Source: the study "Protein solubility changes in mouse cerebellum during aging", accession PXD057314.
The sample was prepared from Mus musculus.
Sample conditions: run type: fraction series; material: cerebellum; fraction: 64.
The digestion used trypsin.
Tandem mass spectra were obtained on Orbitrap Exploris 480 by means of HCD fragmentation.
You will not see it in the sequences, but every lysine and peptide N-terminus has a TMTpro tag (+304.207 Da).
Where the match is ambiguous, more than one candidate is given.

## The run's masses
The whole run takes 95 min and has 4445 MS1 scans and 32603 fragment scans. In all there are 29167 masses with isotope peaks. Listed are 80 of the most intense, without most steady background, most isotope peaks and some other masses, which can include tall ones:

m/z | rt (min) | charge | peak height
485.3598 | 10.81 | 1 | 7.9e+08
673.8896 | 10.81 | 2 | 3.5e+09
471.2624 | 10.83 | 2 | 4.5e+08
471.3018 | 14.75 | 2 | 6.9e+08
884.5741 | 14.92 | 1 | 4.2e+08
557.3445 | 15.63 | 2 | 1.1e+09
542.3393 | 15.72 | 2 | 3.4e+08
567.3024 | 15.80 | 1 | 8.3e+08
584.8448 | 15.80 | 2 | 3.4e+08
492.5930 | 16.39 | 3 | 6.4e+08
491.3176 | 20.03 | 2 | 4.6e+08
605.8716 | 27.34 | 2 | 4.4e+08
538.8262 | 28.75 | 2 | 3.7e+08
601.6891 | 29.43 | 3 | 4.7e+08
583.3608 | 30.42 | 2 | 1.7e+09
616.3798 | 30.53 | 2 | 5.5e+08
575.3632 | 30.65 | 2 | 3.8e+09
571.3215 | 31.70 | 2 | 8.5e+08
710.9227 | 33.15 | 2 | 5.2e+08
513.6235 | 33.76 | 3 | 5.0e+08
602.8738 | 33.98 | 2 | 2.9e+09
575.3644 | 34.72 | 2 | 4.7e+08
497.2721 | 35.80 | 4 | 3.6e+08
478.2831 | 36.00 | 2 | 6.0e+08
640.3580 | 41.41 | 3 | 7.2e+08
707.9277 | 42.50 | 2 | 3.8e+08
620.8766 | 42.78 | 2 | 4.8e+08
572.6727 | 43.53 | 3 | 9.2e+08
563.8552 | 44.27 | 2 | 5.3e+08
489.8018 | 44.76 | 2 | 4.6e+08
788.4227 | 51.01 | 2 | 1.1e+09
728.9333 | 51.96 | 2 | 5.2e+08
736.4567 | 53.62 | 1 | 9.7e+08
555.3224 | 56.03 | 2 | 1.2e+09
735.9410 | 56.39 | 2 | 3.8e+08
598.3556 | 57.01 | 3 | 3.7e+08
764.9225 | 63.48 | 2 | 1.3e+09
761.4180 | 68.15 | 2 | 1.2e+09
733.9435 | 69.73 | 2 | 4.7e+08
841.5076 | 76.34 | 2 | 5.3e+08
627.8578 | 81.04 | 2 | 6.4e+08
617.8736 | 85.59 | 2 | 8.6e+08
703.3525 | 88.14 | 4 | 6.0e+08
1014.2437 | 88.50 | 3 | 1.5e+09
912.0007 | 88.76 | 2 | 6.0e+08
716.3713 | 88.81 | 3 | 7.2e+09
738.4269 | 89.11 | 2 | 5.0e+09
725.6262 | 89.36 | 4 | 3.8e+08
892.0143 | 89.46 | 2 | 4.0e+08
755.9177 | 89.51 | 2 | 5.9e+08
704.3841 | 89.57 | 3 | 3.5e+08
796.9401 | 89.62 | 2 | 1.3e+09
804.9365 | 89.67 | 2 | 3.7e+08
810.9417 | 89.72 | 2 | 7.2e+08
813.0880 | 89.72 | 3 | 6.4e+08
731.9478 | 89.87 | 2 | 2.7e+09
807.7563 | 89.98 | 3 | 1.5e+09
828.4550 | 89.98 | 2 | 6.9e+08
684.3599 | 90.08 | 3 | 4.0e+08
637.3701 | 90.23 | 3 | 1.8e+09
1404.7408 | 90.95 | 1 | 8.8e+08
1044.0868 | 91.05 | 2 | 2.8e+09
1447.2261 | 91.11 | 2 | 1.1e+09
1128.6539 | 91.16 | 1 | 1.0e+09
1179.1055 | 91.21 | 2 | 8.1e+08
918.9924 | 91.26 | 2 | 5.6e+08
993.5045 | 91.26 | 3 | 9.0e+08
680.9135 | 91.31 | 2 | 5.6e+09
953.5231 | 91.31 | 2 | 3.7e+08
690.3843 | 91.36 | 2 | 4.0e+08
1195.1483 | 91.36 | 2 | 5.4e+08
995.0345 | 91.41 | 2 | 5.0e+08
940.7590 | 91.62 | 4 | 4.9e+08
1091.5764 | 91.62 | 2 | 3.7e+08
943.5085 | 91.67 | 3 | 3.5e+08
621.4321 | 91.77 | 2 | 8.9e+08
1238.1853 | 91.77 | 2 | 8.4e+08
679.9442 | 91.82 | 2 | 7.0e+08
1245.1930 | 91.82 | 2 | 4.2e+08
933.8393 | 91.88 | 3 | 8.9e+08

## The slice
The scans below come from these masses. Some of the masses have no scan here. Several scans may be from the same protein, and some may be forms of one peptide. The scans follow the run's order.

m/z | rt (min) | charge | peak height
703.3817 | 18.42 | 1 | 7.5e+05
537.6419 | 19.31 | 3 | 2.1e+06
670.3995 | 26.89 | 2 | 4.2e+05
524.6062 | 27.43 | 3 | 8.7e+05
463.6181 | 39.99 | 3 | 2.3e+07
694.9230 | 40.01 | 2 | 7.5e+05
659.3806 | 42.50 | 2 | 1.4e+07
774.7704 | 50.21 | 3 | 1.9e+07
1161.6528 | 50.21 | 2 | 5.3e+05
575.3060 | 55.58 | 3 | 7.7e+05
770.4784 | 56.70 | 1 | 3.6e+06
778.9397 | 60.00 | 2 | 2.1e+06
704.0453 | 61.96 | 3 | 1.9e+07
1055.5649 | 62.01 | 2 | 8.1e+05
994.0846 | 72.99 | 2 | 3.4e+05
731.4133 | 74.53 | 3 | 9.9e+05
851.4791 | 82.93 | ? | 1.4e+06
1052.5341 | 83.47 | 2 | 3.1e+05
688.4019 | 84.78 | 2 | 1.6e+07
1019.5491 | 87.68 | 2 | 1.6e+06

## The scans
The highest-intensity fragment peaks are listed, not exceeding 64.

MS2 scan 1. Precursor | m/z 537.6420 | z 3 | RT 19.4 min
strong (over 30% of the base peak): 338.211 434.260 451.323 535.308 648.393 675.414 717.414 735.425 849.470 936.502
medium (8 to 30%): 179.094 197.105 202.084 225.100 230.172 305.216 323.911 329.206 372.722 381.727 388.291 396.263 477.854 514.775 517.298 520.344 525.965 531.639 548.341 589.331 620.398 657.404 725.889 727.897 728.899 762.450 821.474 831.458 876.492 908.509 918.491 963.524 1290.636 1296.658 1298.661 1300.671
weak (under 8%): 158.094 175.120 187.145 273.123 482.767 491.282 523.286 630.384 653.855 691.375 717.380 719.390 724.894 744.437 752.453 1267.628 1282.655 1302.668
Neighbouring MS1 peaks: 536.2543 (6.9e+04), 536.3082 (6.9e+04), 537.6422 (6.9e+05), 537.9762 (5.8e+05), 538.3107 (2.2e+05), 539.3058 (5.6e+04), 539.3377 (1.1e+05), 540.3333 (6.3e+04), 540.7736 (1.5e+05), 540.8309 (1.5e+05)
Fragment assignments: y1 451.323, y3 675.414, y3^2 338.211, y4 762.450, y4^2 381.727, y5 876.492, y6 963.524, y8^2 589.331, b1 434.260, b2 535.308, b3 648.393, b4 735.425, b5 849.470, b6 936.502, y2-H2O 520.344, y3-H2O 657.404, y3-H2O^2 329.206, y4-H2O 744.437, y4-H2O^2 372.722, b2-H2O 517.298, b3-H2O 630.384, b4-H2O 717.414, b5-H2O 831.458, b6-H2O 918.491, a3 620.398, a5 821.474, a6 908.509, prec-H2O^3 531.639, int SH-CO 197.105, int SN 202.084, int SH 225.100, whole tag 305.216
Ranked matches:
  ETISNSHSK, 0.99
Source protein: tRNA wybutosine-synthesizing protein 3 homolog (Tyw3, Q8BSA9)

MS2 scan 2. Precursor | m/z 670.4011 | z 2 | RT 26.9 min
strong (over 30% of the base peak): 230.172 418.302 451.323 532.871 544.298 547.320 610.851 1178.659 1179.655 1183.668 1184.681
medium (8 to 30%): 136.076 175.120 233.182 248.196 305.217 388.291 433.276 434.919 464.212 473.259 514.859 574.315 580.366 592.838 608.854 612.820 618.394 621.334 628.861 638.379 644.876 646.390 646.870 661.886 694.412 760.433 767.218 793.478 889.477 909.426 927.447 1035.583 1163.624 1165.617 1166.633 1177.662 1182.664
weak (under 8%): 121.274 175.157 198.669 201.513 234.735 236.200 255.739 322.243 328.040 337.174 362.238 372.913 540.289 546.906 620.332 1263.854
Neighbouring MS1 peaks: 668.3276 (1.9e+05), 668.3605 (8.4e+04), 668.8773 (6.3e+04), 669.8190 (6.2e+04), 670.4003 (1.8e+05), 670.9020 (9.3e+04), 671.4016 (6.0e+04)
Fragment assignments: y1 451.323, y2 580.366, y3 694.412, y4 793.478, b1 362.238, b2 433.276, b3 547.320, b4 646.390, b5 760.433, b6 889.477, a4 618.394, prec-NH3^2 661.886, whole tag 305.217
Ranked matches:
  GANVNEK, 0.90
Source protein: Poly [ADP-ribose] polymerase tankyrase-1 (Tnks, Q6PFX9)

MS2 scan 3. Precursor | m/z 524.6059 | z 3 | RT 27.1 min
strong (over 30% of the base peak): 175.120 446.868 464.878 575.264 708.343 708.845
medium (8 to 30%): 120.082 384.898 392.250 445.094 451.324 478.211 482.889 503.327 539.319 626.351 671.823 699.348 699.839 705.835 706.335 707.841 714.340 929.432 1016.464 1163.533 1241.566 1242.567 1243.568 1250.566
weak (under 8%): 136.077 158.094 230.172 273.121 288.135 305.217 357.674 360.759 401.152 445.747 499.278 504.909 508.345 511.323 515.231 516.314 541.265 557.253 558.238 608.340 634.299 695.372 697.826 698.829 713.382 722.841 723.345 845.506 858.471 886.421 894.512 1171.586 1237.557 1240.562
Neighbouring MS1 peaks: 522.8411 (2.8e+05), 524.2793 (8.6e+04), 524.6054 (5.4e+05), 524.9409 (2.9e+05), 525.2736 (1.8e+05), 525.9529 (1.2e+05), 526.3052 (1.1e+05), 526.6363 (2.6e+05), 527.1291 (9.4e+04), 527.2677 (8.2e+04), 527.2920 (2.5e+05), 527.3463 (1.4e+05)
Fragment assignments: y1 175.120, y4 478.211, y5 575.264, y5^2 288.135, b1 392.250, b2 539.319, b3 626.351, b4 713.382, b6^2 499.278, b10^2 699.348, y1-NH3 158.094, y2-NH3 273.121, y5-H2O 557.253, y5-NH3 558.238, y6-NH3 714.340, y6-NH3^2 357.674, y8-NH3 929.432, y9-NH3 1016.464, y10-NH3 1163.533, b3-H2O 608.340, b4-H2O 695.372, a2 511.323, int PGMD 401.152, immonium F 120.082, whole tag 305.217
Ranked matches:
  SFSSQRPGMDR, 0.99
Source protein: Protein PRRC2A (Prrc2a, Q7TSC1)

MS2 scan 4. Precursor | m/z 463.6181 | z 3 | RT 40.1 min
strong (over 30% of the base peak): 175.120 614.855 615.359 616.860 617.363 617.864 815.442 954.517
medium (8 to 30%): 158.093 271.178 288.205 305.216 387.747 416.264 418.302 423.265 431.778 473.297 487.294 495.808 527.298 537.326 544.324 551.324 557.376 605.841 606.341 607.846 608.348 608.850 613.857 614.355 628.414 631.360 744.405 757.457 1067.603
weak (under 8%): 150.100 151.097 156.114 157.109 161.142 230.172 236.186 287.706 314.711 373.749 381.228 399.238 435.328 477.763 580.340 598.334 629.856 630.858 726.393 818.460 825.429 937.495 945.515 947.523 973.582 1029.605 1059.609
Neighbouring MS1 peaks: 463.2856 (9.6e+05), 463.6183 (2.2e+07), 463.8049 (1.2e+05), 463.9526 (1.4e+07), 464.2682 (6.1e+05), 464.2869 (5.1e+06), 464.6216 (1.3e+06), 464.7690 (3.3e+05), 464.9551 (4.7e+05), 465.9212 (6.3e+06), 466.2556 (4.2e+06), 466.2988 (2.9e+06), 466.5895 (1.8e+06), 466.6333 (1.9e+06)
Fragment assignments: y1 175.120, y2 288.205, y3 416.264, y4 544.324, y5 615.359, y6 744.405, y7 815.442, b1 418.302, b2^2 287.706, b4^2 387.747, b5^2 423.265, b6 973.582, b6^2 487.294, b7^2 551.324, y1-H2O 157.109, y1-NH3 158.093, y2-NH3 271.178, y3-NH3 399.238, y4-NH3 527.298, y5-NH3 598.334, y6-H2O 726.393, y8-NH3 954.517, y8-NH3^2 477.763, b2-NH3 557.376, b3-NH3 628.414, b3-NH3^2 314.711, b4-NH3 757.457, whole tag 305.216
Ranked matches:
  LRAEAQQLR, 0.99
Source protein: Hsp90 co-chaperone Cdc37 (Cdc37, Q61081)

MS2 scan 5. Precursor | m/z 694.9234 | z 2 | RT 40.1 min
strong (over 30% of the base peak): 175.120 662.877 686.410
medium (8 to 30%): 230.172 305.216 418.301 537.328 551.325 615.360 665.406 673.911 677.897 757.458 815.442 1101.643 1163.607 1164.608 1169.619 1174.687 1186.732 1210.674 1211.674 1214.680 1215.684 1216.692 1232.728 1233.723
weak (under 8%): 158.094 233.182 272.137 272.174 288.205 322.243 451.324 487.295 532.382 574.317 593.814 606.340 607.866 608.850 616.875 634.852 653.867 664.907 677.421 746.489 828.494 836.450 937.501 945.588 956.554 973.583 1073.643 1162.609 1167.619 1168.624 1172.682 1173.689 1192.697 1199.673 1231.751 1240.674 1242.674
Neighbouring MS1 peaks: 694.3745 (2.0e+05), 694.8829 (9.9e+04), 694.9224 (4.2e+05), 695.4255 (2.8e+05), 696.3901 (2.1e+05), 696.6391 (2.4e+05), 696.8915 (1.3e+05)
Same neutral mass as scan 4, in a different charge state and at about the same time. The peaks in common include that scan's b1, b6, b6^2, b7^2, y1, y2, y5 and y7.
Fragment assignments: y1 175.120, y2 288.205, y5 615.360, y7 815.442, b1 418.301, b6 973.583, b6^2 487.295, b7 1101.643, b7^2 551.325, b8^2 607.866, y1-NH3 158.094, b4-NH3 757.458, b5-NH3 828.494, b6-NH3 956.554, a6 945.588, a7 1073.643, prec-NH3^2 686.410, whole tag 305.216
Ranked matches:
  LRAEAQQLR, 0.98
Source protein: Hsp90 co-chaperone Cdc37 (Cdc37, Q61081)

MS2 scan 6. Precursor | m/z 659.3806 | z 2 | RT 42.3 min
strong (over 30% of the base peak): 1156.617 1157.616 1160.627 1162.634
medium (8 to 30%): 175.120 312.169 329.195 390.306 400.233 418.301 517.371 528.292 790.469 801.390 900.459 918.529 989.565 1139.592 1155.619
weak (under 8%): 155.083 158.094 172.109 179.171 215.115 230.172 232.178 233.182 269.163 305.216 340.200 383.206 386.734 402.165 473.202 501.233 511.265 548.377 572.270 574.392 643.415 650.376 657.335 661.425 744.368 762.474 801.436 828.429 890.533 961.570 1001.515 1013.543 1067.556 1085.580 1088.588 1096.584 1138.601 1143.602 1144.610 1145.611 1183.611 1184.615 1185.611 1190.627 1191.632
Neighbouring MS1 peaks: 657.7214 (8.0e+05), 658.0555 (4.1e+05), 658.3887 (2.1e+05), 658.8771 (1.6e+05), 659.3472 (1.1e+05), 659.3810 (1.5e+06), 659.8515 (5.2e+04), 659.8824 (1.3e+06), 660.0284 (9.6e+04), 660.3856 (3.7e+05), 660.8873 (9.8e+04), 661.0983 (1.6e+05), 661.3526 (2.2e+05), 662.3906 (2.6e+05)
Fragment assignments: y1 175.120, y3 329.195, y4 400.233, y5 528.292, y6 657.335, y7 744.368, y8 801.390, y9 900.459, b1 418.301, b2 517.371, b3 574.392, b4 661.425, b5 790.469, b6 918.529, b7 989.565, y1-NH3 158.094, y2-NH3 215.115, y3-NH3 312.169, y4-NH3 383.206, y5-NH3 511.265, b4-H2O 643.415, a1 390.306, a5 762.474, a6 890.533, a7 961.570, prec-H2O^2 650.376, int GSEQ 402.165, whole tag 305.216
Ranked matches:
  LVGSEQAPGR, 0.99
Source protein: Rab-like protein 6 (Rabl6, Q5U3K5)

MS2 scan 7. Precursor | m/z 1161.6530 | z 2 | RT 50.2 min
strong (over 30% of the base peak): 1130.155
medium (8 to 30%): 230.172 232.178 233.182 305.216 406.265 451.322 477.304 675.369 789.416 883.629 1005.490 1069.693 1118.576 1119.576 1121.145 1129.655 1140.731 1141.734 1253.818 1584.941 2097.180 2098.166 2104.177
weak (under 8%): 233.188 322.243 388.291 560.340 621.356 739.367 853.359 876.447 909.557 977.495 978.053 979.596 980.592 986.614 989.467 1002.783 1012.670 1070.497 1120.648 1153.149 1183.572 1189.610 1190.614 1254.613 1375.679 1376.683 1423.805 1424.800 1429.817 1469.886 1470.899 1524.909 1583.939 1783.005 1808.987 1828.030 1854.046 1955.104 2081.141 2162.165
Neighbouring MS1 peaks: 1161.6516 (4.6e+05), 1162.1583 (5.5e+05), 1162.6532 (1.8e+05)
Fragment assignments: y1 451.322, y2 883.629, y3 1012.670, y4 1069.693, y5 1140.731, y6 1253.818, y8 1469.886, y9 1583.939, b1 406.265, b2 477.304, b4 739.367, b3-CH4SO 560.340, b4-CH4SO 675.369, b5-CH4SO 789.416, b6-CH4SO 876.447, b7-CH4SO 1005.490, b8-CH4SO 1118.576, b9-CH4SO 1189.610, b11-CH4SO 1375.679, prec-CH4SO^2 1129.655, prec-NH3^2 1153.149, whole tag 305.216, b8-CH4SO iso1 1119.576, y5 iso1 1141.734, b9-CH4SO iso1 1190.614, b11-CH4SO iso1 1376.683, y8 iso1 1470.899
Ranked matches:
  TAM(ox)DNSEIAGEKK, 0.99
Source protein: MICOS complex subunit Mic60 (Immt, Q8CAQ8)

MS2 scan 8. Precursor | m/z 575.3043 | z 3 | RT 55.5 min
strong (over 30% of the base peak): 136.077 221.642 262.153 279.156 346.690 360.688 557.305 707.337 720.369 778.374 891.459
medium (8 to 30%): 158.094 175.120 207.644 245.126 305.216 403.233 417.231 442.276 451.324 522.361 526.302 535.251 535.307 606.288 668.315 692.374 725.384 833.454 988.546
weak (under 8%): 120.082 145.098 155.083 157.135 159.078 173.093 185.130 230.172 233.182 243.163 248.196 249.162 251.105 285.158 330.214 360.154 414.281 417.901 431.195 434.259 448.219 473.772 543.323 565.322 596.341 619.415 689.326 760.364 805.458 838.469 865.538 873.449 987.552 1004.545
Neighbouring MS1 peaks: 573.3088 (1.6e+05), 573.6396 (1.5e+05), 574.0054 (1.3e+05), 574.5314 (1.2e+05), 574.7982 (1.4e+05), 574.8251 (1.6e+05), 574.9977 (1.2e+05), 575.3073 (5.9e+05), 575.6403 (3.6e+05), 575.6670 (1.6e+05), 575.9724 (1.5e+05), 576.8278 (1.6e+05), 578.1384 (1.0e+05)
Fragment assignments: y1 175.120, y2 262.153, y4 448.219, y5 535.251, y6 606.288, y7 707.337, y8 778.374, y9 891.459, y10 1004.545, b1 442.276, b1^2 221.642, b2 557.305, b2^2 279.156, b3 720.369, b3^2 360.688, b4 833.454, b4^2 417.231, b5^2 473.772, y1-NH3 158.094, y2-NH3 245.126, y3-NH3 360.154, y4-NH3 431.195, y7-H2O 689.326, y8-H2O 760.364, y9-H2O 873.449, a1 414.281, a3 692.374, a4 805.458, int AT-CO 145.098, int AT-H2O 155.083, int LA-CO 157.135, int AS 159.078, int AT 173.093, int LA 185.130, immonium Y 136.077, whole tag 305.216
Ranked matches:
  HDYILATASADSR, 0.99
Source protein: DNA excision repair protein ERCC-8 (Ercc8, Q8CFD5)

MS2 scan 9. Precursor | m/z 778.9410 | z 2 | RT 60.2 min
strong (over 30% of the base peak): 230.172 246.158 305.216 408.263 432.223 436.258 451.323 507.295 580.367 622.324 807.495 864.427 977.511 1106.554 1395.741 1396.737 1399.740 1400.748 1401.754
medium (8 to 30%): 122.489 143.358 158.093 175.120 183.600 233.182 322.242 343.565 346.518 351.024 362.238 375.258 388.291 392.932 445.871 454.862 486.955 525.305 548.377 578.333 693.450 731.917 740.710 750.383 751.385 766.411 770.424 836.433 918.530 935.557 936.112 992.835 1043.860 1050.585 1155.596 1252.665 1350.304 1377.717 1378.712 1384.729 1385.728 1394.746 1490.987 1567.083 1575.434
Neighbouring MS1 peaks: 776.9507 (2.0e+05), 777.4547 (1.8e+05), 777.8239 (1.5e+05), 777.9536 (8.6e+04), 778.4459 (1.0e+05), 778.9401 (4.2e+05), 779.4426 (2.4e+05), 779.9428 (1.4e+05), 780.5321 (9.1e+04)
Fragment assignments: y1 451.323, y2 580.367, y3 693.450, y4 807.495, y5 935.557, y6 1050.585, b1 436.258, b2 507.295, b3 622.324, b4 750.383, b5 864.427, b6 977.511, b7 1106.554, y5-NH3 918.530, a1 408.263, a5 836.433, prec-NH3^2 770.424, whole tag 305.216
Ranked matches:
  MADQNLEK, 0.99
Source protein: Vesicle transport protein USE1 (Use1, Q9CQ56)

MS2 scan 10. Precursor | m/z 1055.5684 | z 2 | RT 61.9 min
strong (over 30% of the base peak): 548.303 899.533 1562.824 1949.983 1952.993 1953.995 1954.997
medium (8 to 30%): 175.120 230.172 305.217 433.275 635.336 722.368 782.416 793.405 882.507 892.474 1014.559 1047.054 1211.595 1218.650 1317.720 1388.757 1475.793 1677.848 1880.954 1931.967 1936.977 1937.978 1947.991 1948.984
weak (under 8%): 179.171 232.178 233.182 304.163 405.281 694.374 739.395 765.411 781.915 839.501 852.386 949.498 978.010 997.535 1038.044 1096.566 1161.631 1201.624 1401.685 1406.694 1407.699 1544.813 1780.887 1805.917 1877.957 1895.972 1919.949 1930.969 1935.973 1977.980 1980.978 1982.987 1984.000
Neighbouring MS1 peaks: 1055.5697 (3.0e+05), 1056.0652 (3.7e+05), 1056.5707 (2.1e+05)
Fragment assignments: y1 175.120, y2 304.163, y4 899.533, y5 1014.559, y6 1161.631, y7 1218.650, y8 1317.720, y9 1388.757, y10 1475.793, y11 1562.824, y11^2 781.915, y12 1677.848, b1 433.275, b2 548.303, b3 635.336, b4 722.368, b5 793.405, b6 892.474, b7 949.498, b8 1096.566, b9 1211.595, y4-NH3 882.507, y5-NH3 997.535, y7-NH3 1201.624, y11-H2O 1544.813, a1 405.281, a4 694.374, a5 765.411, prec-NH3^2 1047.054, whole tag 305.217, y11^2 iso1 782.416
Ranked matches:
  QDSSAVGFDYKER, 0.99
Source protein: Src substrate cortactin (Cttn, Q60598)

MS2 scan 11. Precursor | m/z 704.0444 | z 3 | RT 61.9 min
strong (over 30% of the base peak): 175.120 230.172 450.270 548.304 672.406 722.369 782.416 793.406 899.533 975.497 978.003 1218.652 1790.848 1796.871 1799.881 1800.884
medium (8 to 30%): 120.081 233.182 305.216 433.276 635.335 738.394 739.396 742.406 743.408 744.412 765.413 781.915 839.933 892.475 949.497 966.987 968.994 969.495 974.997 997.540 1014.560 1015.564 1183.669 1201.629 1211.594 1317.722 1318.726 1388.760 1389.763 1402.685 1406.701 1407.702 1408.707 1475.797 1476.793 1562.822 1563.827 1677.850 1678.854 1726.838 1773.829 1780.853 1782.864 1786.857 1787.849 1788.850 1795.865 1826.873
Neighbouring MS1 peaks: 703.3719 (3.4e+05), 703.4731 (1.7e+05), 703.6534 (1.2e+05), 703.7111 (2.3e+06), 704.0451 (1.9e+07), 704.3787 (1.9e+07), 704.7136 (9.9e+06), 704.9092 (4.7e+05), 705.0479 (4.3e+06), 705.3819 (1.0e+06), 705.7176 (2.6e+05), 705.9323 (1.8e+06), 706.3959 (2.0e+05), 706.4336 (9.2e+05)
Same neutral mass as scan 10, at another charge and at about the same time. Recurring here: that scan's y5, y7, y8, y9, y10, y11, y11^2 and y12.
Fragment assignments: y1 175.120, y4 899.533, y4^2 450.270, y5 1014.560, y7 1218.652, y8 1317.722, y9 1388.760, y10 1475.797, y10^2 738.394, y11 1562.822, y11^2 781.915, y12 1677.850, b1 433.276, b2 548.304, b3 635.335, b4 722.369, b5 793.406, b6 892.475, b7 949.497, b9 1211.594, y5-NH3 997.540, y7-NH3 1201.629, a5 765.413, immonium F 120.081, whole tag 305.216, y11^2 iso1 782.416, y8 iso1 1318.726, y9 iso1 1389.763, y10 iso1 1476.793, y11 iso1 1563.827, y12 iso1 1678.854
Ranked matches:
  QDSSAVGFDYKER, 0.99
Source protein: Src substrate cortactin (Cttn, Q60598)

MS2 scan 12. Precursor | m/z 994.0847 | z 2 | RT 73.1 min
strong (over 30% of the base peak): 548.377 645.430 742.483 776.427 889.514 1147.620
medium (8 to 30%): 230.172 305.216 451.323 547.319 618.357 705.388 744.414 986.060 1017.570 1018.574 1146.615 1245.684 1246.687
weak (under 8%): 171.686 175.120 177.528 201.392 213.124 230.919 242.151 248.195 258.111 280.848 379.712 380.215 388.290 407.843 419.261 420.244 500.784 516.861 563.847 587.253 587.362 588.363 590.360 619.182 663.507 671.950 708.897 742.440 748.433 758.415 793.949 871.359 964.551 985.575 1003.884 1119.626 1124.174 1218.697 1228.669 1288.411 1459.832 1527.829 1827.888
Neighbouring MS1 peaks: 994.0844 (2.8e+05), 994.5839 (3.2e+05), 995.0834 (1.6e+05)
Fragment assignments: y1 451.323, y2 548.377, y3 645.430, y4 742.483, b1 419.261, b2 547.319, b3 618.357, b4 705.388, b5 776.427, b6 889.514, b7 1017.570, b8 1146.615, b9 1245.684, b5-H2O 758.415, a3 590.360, a5 748.433, prec-NH3^2 985.575, int IQ 242.151, int QE 258.111, whole tag 305.216, b7 iso1 1018.574, b8 iso1 1147.620
Ranked matches:
  NQASAIQEVPPPK, 0.99
Source protein: Cullin-9 (Cul9, Q80TT8)

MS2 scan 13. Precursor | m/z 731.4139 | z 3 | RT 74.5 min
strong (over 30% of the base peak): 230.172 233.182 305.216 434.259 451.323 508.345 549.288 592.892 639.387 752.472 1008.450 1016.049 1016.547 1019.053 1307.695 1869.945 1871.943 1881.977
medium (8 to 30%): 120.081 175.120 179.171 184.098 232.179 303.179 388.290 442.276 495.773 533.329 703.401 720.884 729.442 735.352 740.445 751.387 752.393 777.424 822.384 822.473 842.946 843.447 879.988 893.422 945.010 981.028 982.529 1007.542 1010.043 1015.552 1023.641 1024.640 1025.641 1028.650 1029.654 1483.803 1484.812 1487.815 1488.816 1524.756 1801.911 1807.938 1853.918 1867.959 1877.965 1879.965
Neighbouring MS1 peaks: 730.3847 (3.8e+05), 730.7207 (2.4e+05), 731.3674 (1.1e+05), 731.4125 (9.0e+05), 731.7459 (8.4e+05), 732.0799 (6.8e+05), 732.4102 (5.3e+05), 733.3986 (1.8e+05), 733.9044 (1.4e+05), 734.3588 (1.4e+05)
Fragment assignments: y1 451.323, y2 508.345, y3 639.387, y4 752.472, y5^2 592.892, y8^2 729.442, y10^2 822.473, y11^2 879.988, b1 434.259, b2 549.288, b4 735.352, b5 822.384, b6 893.422, b7 1008.450, b8^2 720.884, b9^2 777.424, b10^2 842.946, whole tag 305.216, b10^2 iso1 843.447
Ranked matches:
  EDGESADKLMGK, 0.99
Source protein: Breakpoint cluster region protein (Bcr, Q6PAJ1)

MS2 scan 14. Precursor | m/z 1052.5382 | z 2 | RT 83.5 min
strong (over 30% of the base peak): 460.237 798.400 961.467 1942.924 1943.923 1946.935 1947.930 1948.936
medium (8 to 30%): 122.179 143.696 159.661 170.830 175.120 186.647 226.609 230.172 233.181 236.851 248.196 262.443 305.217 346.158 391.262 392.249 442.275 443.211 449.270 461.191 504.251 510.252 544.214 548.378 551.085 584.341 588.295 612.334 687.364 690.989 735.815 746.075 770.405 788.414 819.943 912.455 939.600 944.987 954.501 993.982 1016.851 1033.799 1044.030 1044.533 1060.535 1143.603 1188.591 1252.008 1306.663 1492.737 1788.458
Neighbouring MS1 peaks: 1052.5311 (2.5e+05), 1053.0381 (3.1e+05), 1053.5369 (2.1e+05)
Fragment assignments: y1 175.120, y4 460.237, y5 588.295, y6 687.364, y7 788.414, y9 1044.533, y10 1143.603, y11 1306.663, y13 1492.737, b1 392.249, b2 449.270, b3 612.334, b5 798.400, b6 961.467, b7 1060.535, b8 1188.591, y3-NH3 346.158, y4-NH3 443.211, y7-H2O 770.405, a3 584.341, prec-NH3^2 1044.030, whole tag 305.217
Ranked matches:
  SGYGEYVQQTVQPGMR, 0.99
Source protein: Cullin-9 (Cul9, Q80TT8)

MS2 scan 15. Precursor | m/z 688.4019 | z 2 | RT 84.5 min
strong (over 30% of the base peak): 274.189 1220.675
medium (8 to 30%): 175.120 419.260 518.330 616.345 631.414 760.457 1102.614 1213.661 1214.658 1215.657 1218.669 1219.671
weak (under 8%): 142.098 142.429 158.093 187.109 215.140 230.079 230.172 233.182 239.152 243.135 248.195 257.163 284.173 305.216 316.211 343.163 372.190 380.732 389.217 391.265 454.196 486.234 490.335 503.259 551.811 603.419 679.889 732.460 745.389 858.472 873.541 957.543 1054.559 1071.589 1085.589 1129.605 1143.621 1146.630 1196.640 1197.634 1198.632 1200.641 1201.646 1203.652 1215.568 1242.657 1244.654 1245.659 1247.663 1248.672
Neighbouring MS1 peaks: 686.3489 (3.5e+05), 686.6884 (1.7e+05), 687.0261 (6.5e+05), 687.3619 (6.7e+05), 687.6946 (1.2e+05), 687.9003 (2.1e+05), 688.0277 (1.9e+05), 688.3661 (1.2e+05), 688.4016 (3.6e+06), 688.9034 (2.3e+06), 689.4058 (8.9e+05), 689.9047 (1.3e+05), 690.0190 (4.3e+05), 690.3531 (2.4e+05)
Fragment assignments: y1 175.120, y2 274.189, y3 389.217, y4 503.259, y5 616.345, y6 745.389, y7 858.472, y8 957.543, b1 419.260, b2 518.330, b3 631.414, b4 760.457, b5 873.541, b7 1102.614, y1-NH3 158.093, y2-NH3 257.163, y3-NH3 372.190, y4-NH3 486.234, b7-NH3 1085.589, a1 391.265, a2 490.335, a3 603.419, a4 732.460, prec-NH3^2 679.889, int LE-CO 215.140, int ND 230.079, int LE 243.135, int LND 343.163, whole tag 305.216
Ranked matches:
  NVLELNDVR, 0.99
Source protein: Receptor-type tyrosine-protein phosphatase delta (Ptprd, Q64487)

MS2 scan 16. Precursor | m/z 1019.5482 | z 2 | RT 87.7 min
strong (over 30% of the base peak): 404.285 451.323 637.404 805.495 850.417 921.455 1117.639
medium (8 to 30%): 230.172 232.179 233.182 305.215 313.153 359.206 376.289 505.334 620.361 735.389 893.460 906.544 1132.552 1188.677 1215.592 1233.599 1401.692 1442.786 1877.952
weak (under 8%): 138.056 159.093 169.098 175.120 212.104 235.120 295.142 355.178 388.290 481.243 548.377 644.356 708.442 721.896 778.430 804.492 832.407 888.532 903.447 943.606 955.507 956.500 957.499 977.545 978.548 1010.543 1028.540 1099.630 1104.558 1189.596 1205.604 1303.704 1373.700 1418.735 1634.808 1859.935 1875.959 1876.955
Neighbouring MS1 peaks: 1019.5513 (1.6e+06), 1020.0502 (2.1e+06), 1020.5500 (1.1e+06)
Fragment assignments: y1 451.323, y2 637.404, y3 708.442, y4 805.495, y5 906.544, y7 1117.639, y8 1188.677, y9 1303.704, y10 1418.735, y12 1634.808, b1 404.285, b2 505.334, b3 620.361, b4 735.389, b5 850.417, b6 921.455, b8 1132.552, b9 1233.599, b11 1401.692, y5-H2O 888.532, y7-H2O 1099.630, b5-H2O 832.407, b6-H2O 903.447, b9-H2O 1215.592, a1 376.289, a6 893.460, a8 1104.558, a9 1205.604, a11 1373.700, prec-H2O^2 1010.543, int AP 169.098, int PN 212.104, int PNT-H2O 295.142, int PNT 313.153, int PAW 355.178, int PNTPA 481.243, immonium W 159.093, whole tag 305.215
Ranked matches:
  VTDDDAPNTPAWK, 0.99
Source protein: Cadherin-1 (Cdh1, P09803)

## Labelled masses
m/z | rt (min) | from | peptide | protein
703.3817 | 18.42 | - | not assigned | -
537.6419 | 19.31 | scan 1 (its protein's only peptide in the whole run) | ETISNSHSK | Tyw3 (rests on one peptide)
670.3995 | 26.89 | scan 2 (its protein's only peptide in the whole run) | GANVNEK | Tnks (rests on one peptide)
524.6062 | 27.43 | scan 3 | SFSSQRPGMDR | Prrc2a
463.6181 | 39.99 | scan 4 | LRAEAQQLR | Cdc37
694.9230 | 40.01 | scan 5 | LRAEAQQLR | Cdc37
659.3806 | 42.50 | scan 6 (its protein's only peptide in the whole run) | LVGSEQAPGR | Rabl6 (rests on one peptide)
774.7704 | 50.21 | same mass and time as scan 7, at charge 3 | TAM(ox)DNSEIAGEKK | Immt
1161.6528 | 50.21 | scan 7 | TAM(ox)DNSEIAGEKK | Immt
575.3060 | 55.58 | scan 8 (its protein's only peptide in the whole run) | HDYILATASADSR | Ercc8 (rests on one peptide)
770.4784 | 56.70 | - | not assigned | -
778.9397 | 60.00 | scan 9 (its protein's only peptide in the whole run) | MADQNLEK | Use1 (rests on one peptide)
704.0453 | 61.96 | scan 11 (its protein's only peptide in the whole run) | QDSSAVGFDYKER | Cttn (rests on one peptide)
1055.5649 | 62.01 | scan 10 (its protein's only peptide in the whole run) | QDSSAVGFDYKER | Cttn (rests on one peptide)
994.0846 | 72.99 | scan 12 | NQASAIQEVPPPK | Cul9
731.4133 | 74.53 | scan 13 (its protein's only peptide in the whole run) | EDGESADKLMGK | Bcr (rests on one peptide)
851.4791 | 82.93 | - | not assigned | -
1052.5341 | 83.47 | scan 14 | SGYGEYVQQTVQPGMR | Cul9
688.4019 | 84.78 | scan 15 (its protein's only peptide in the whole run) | NVLELNDVR | Ptprd (rests on one peptide)
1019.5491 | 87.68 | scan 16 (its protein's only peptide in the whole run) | VTDDDAPNTPAWK | Cdh1 (rests on one peptide)

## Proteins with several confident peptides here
- Scans 12 and 14: 2 peptides of Cullin-9 (Cul9, Q80TT8). These scans cover residues 374-389 and 2319-2331 of its 2530 residues.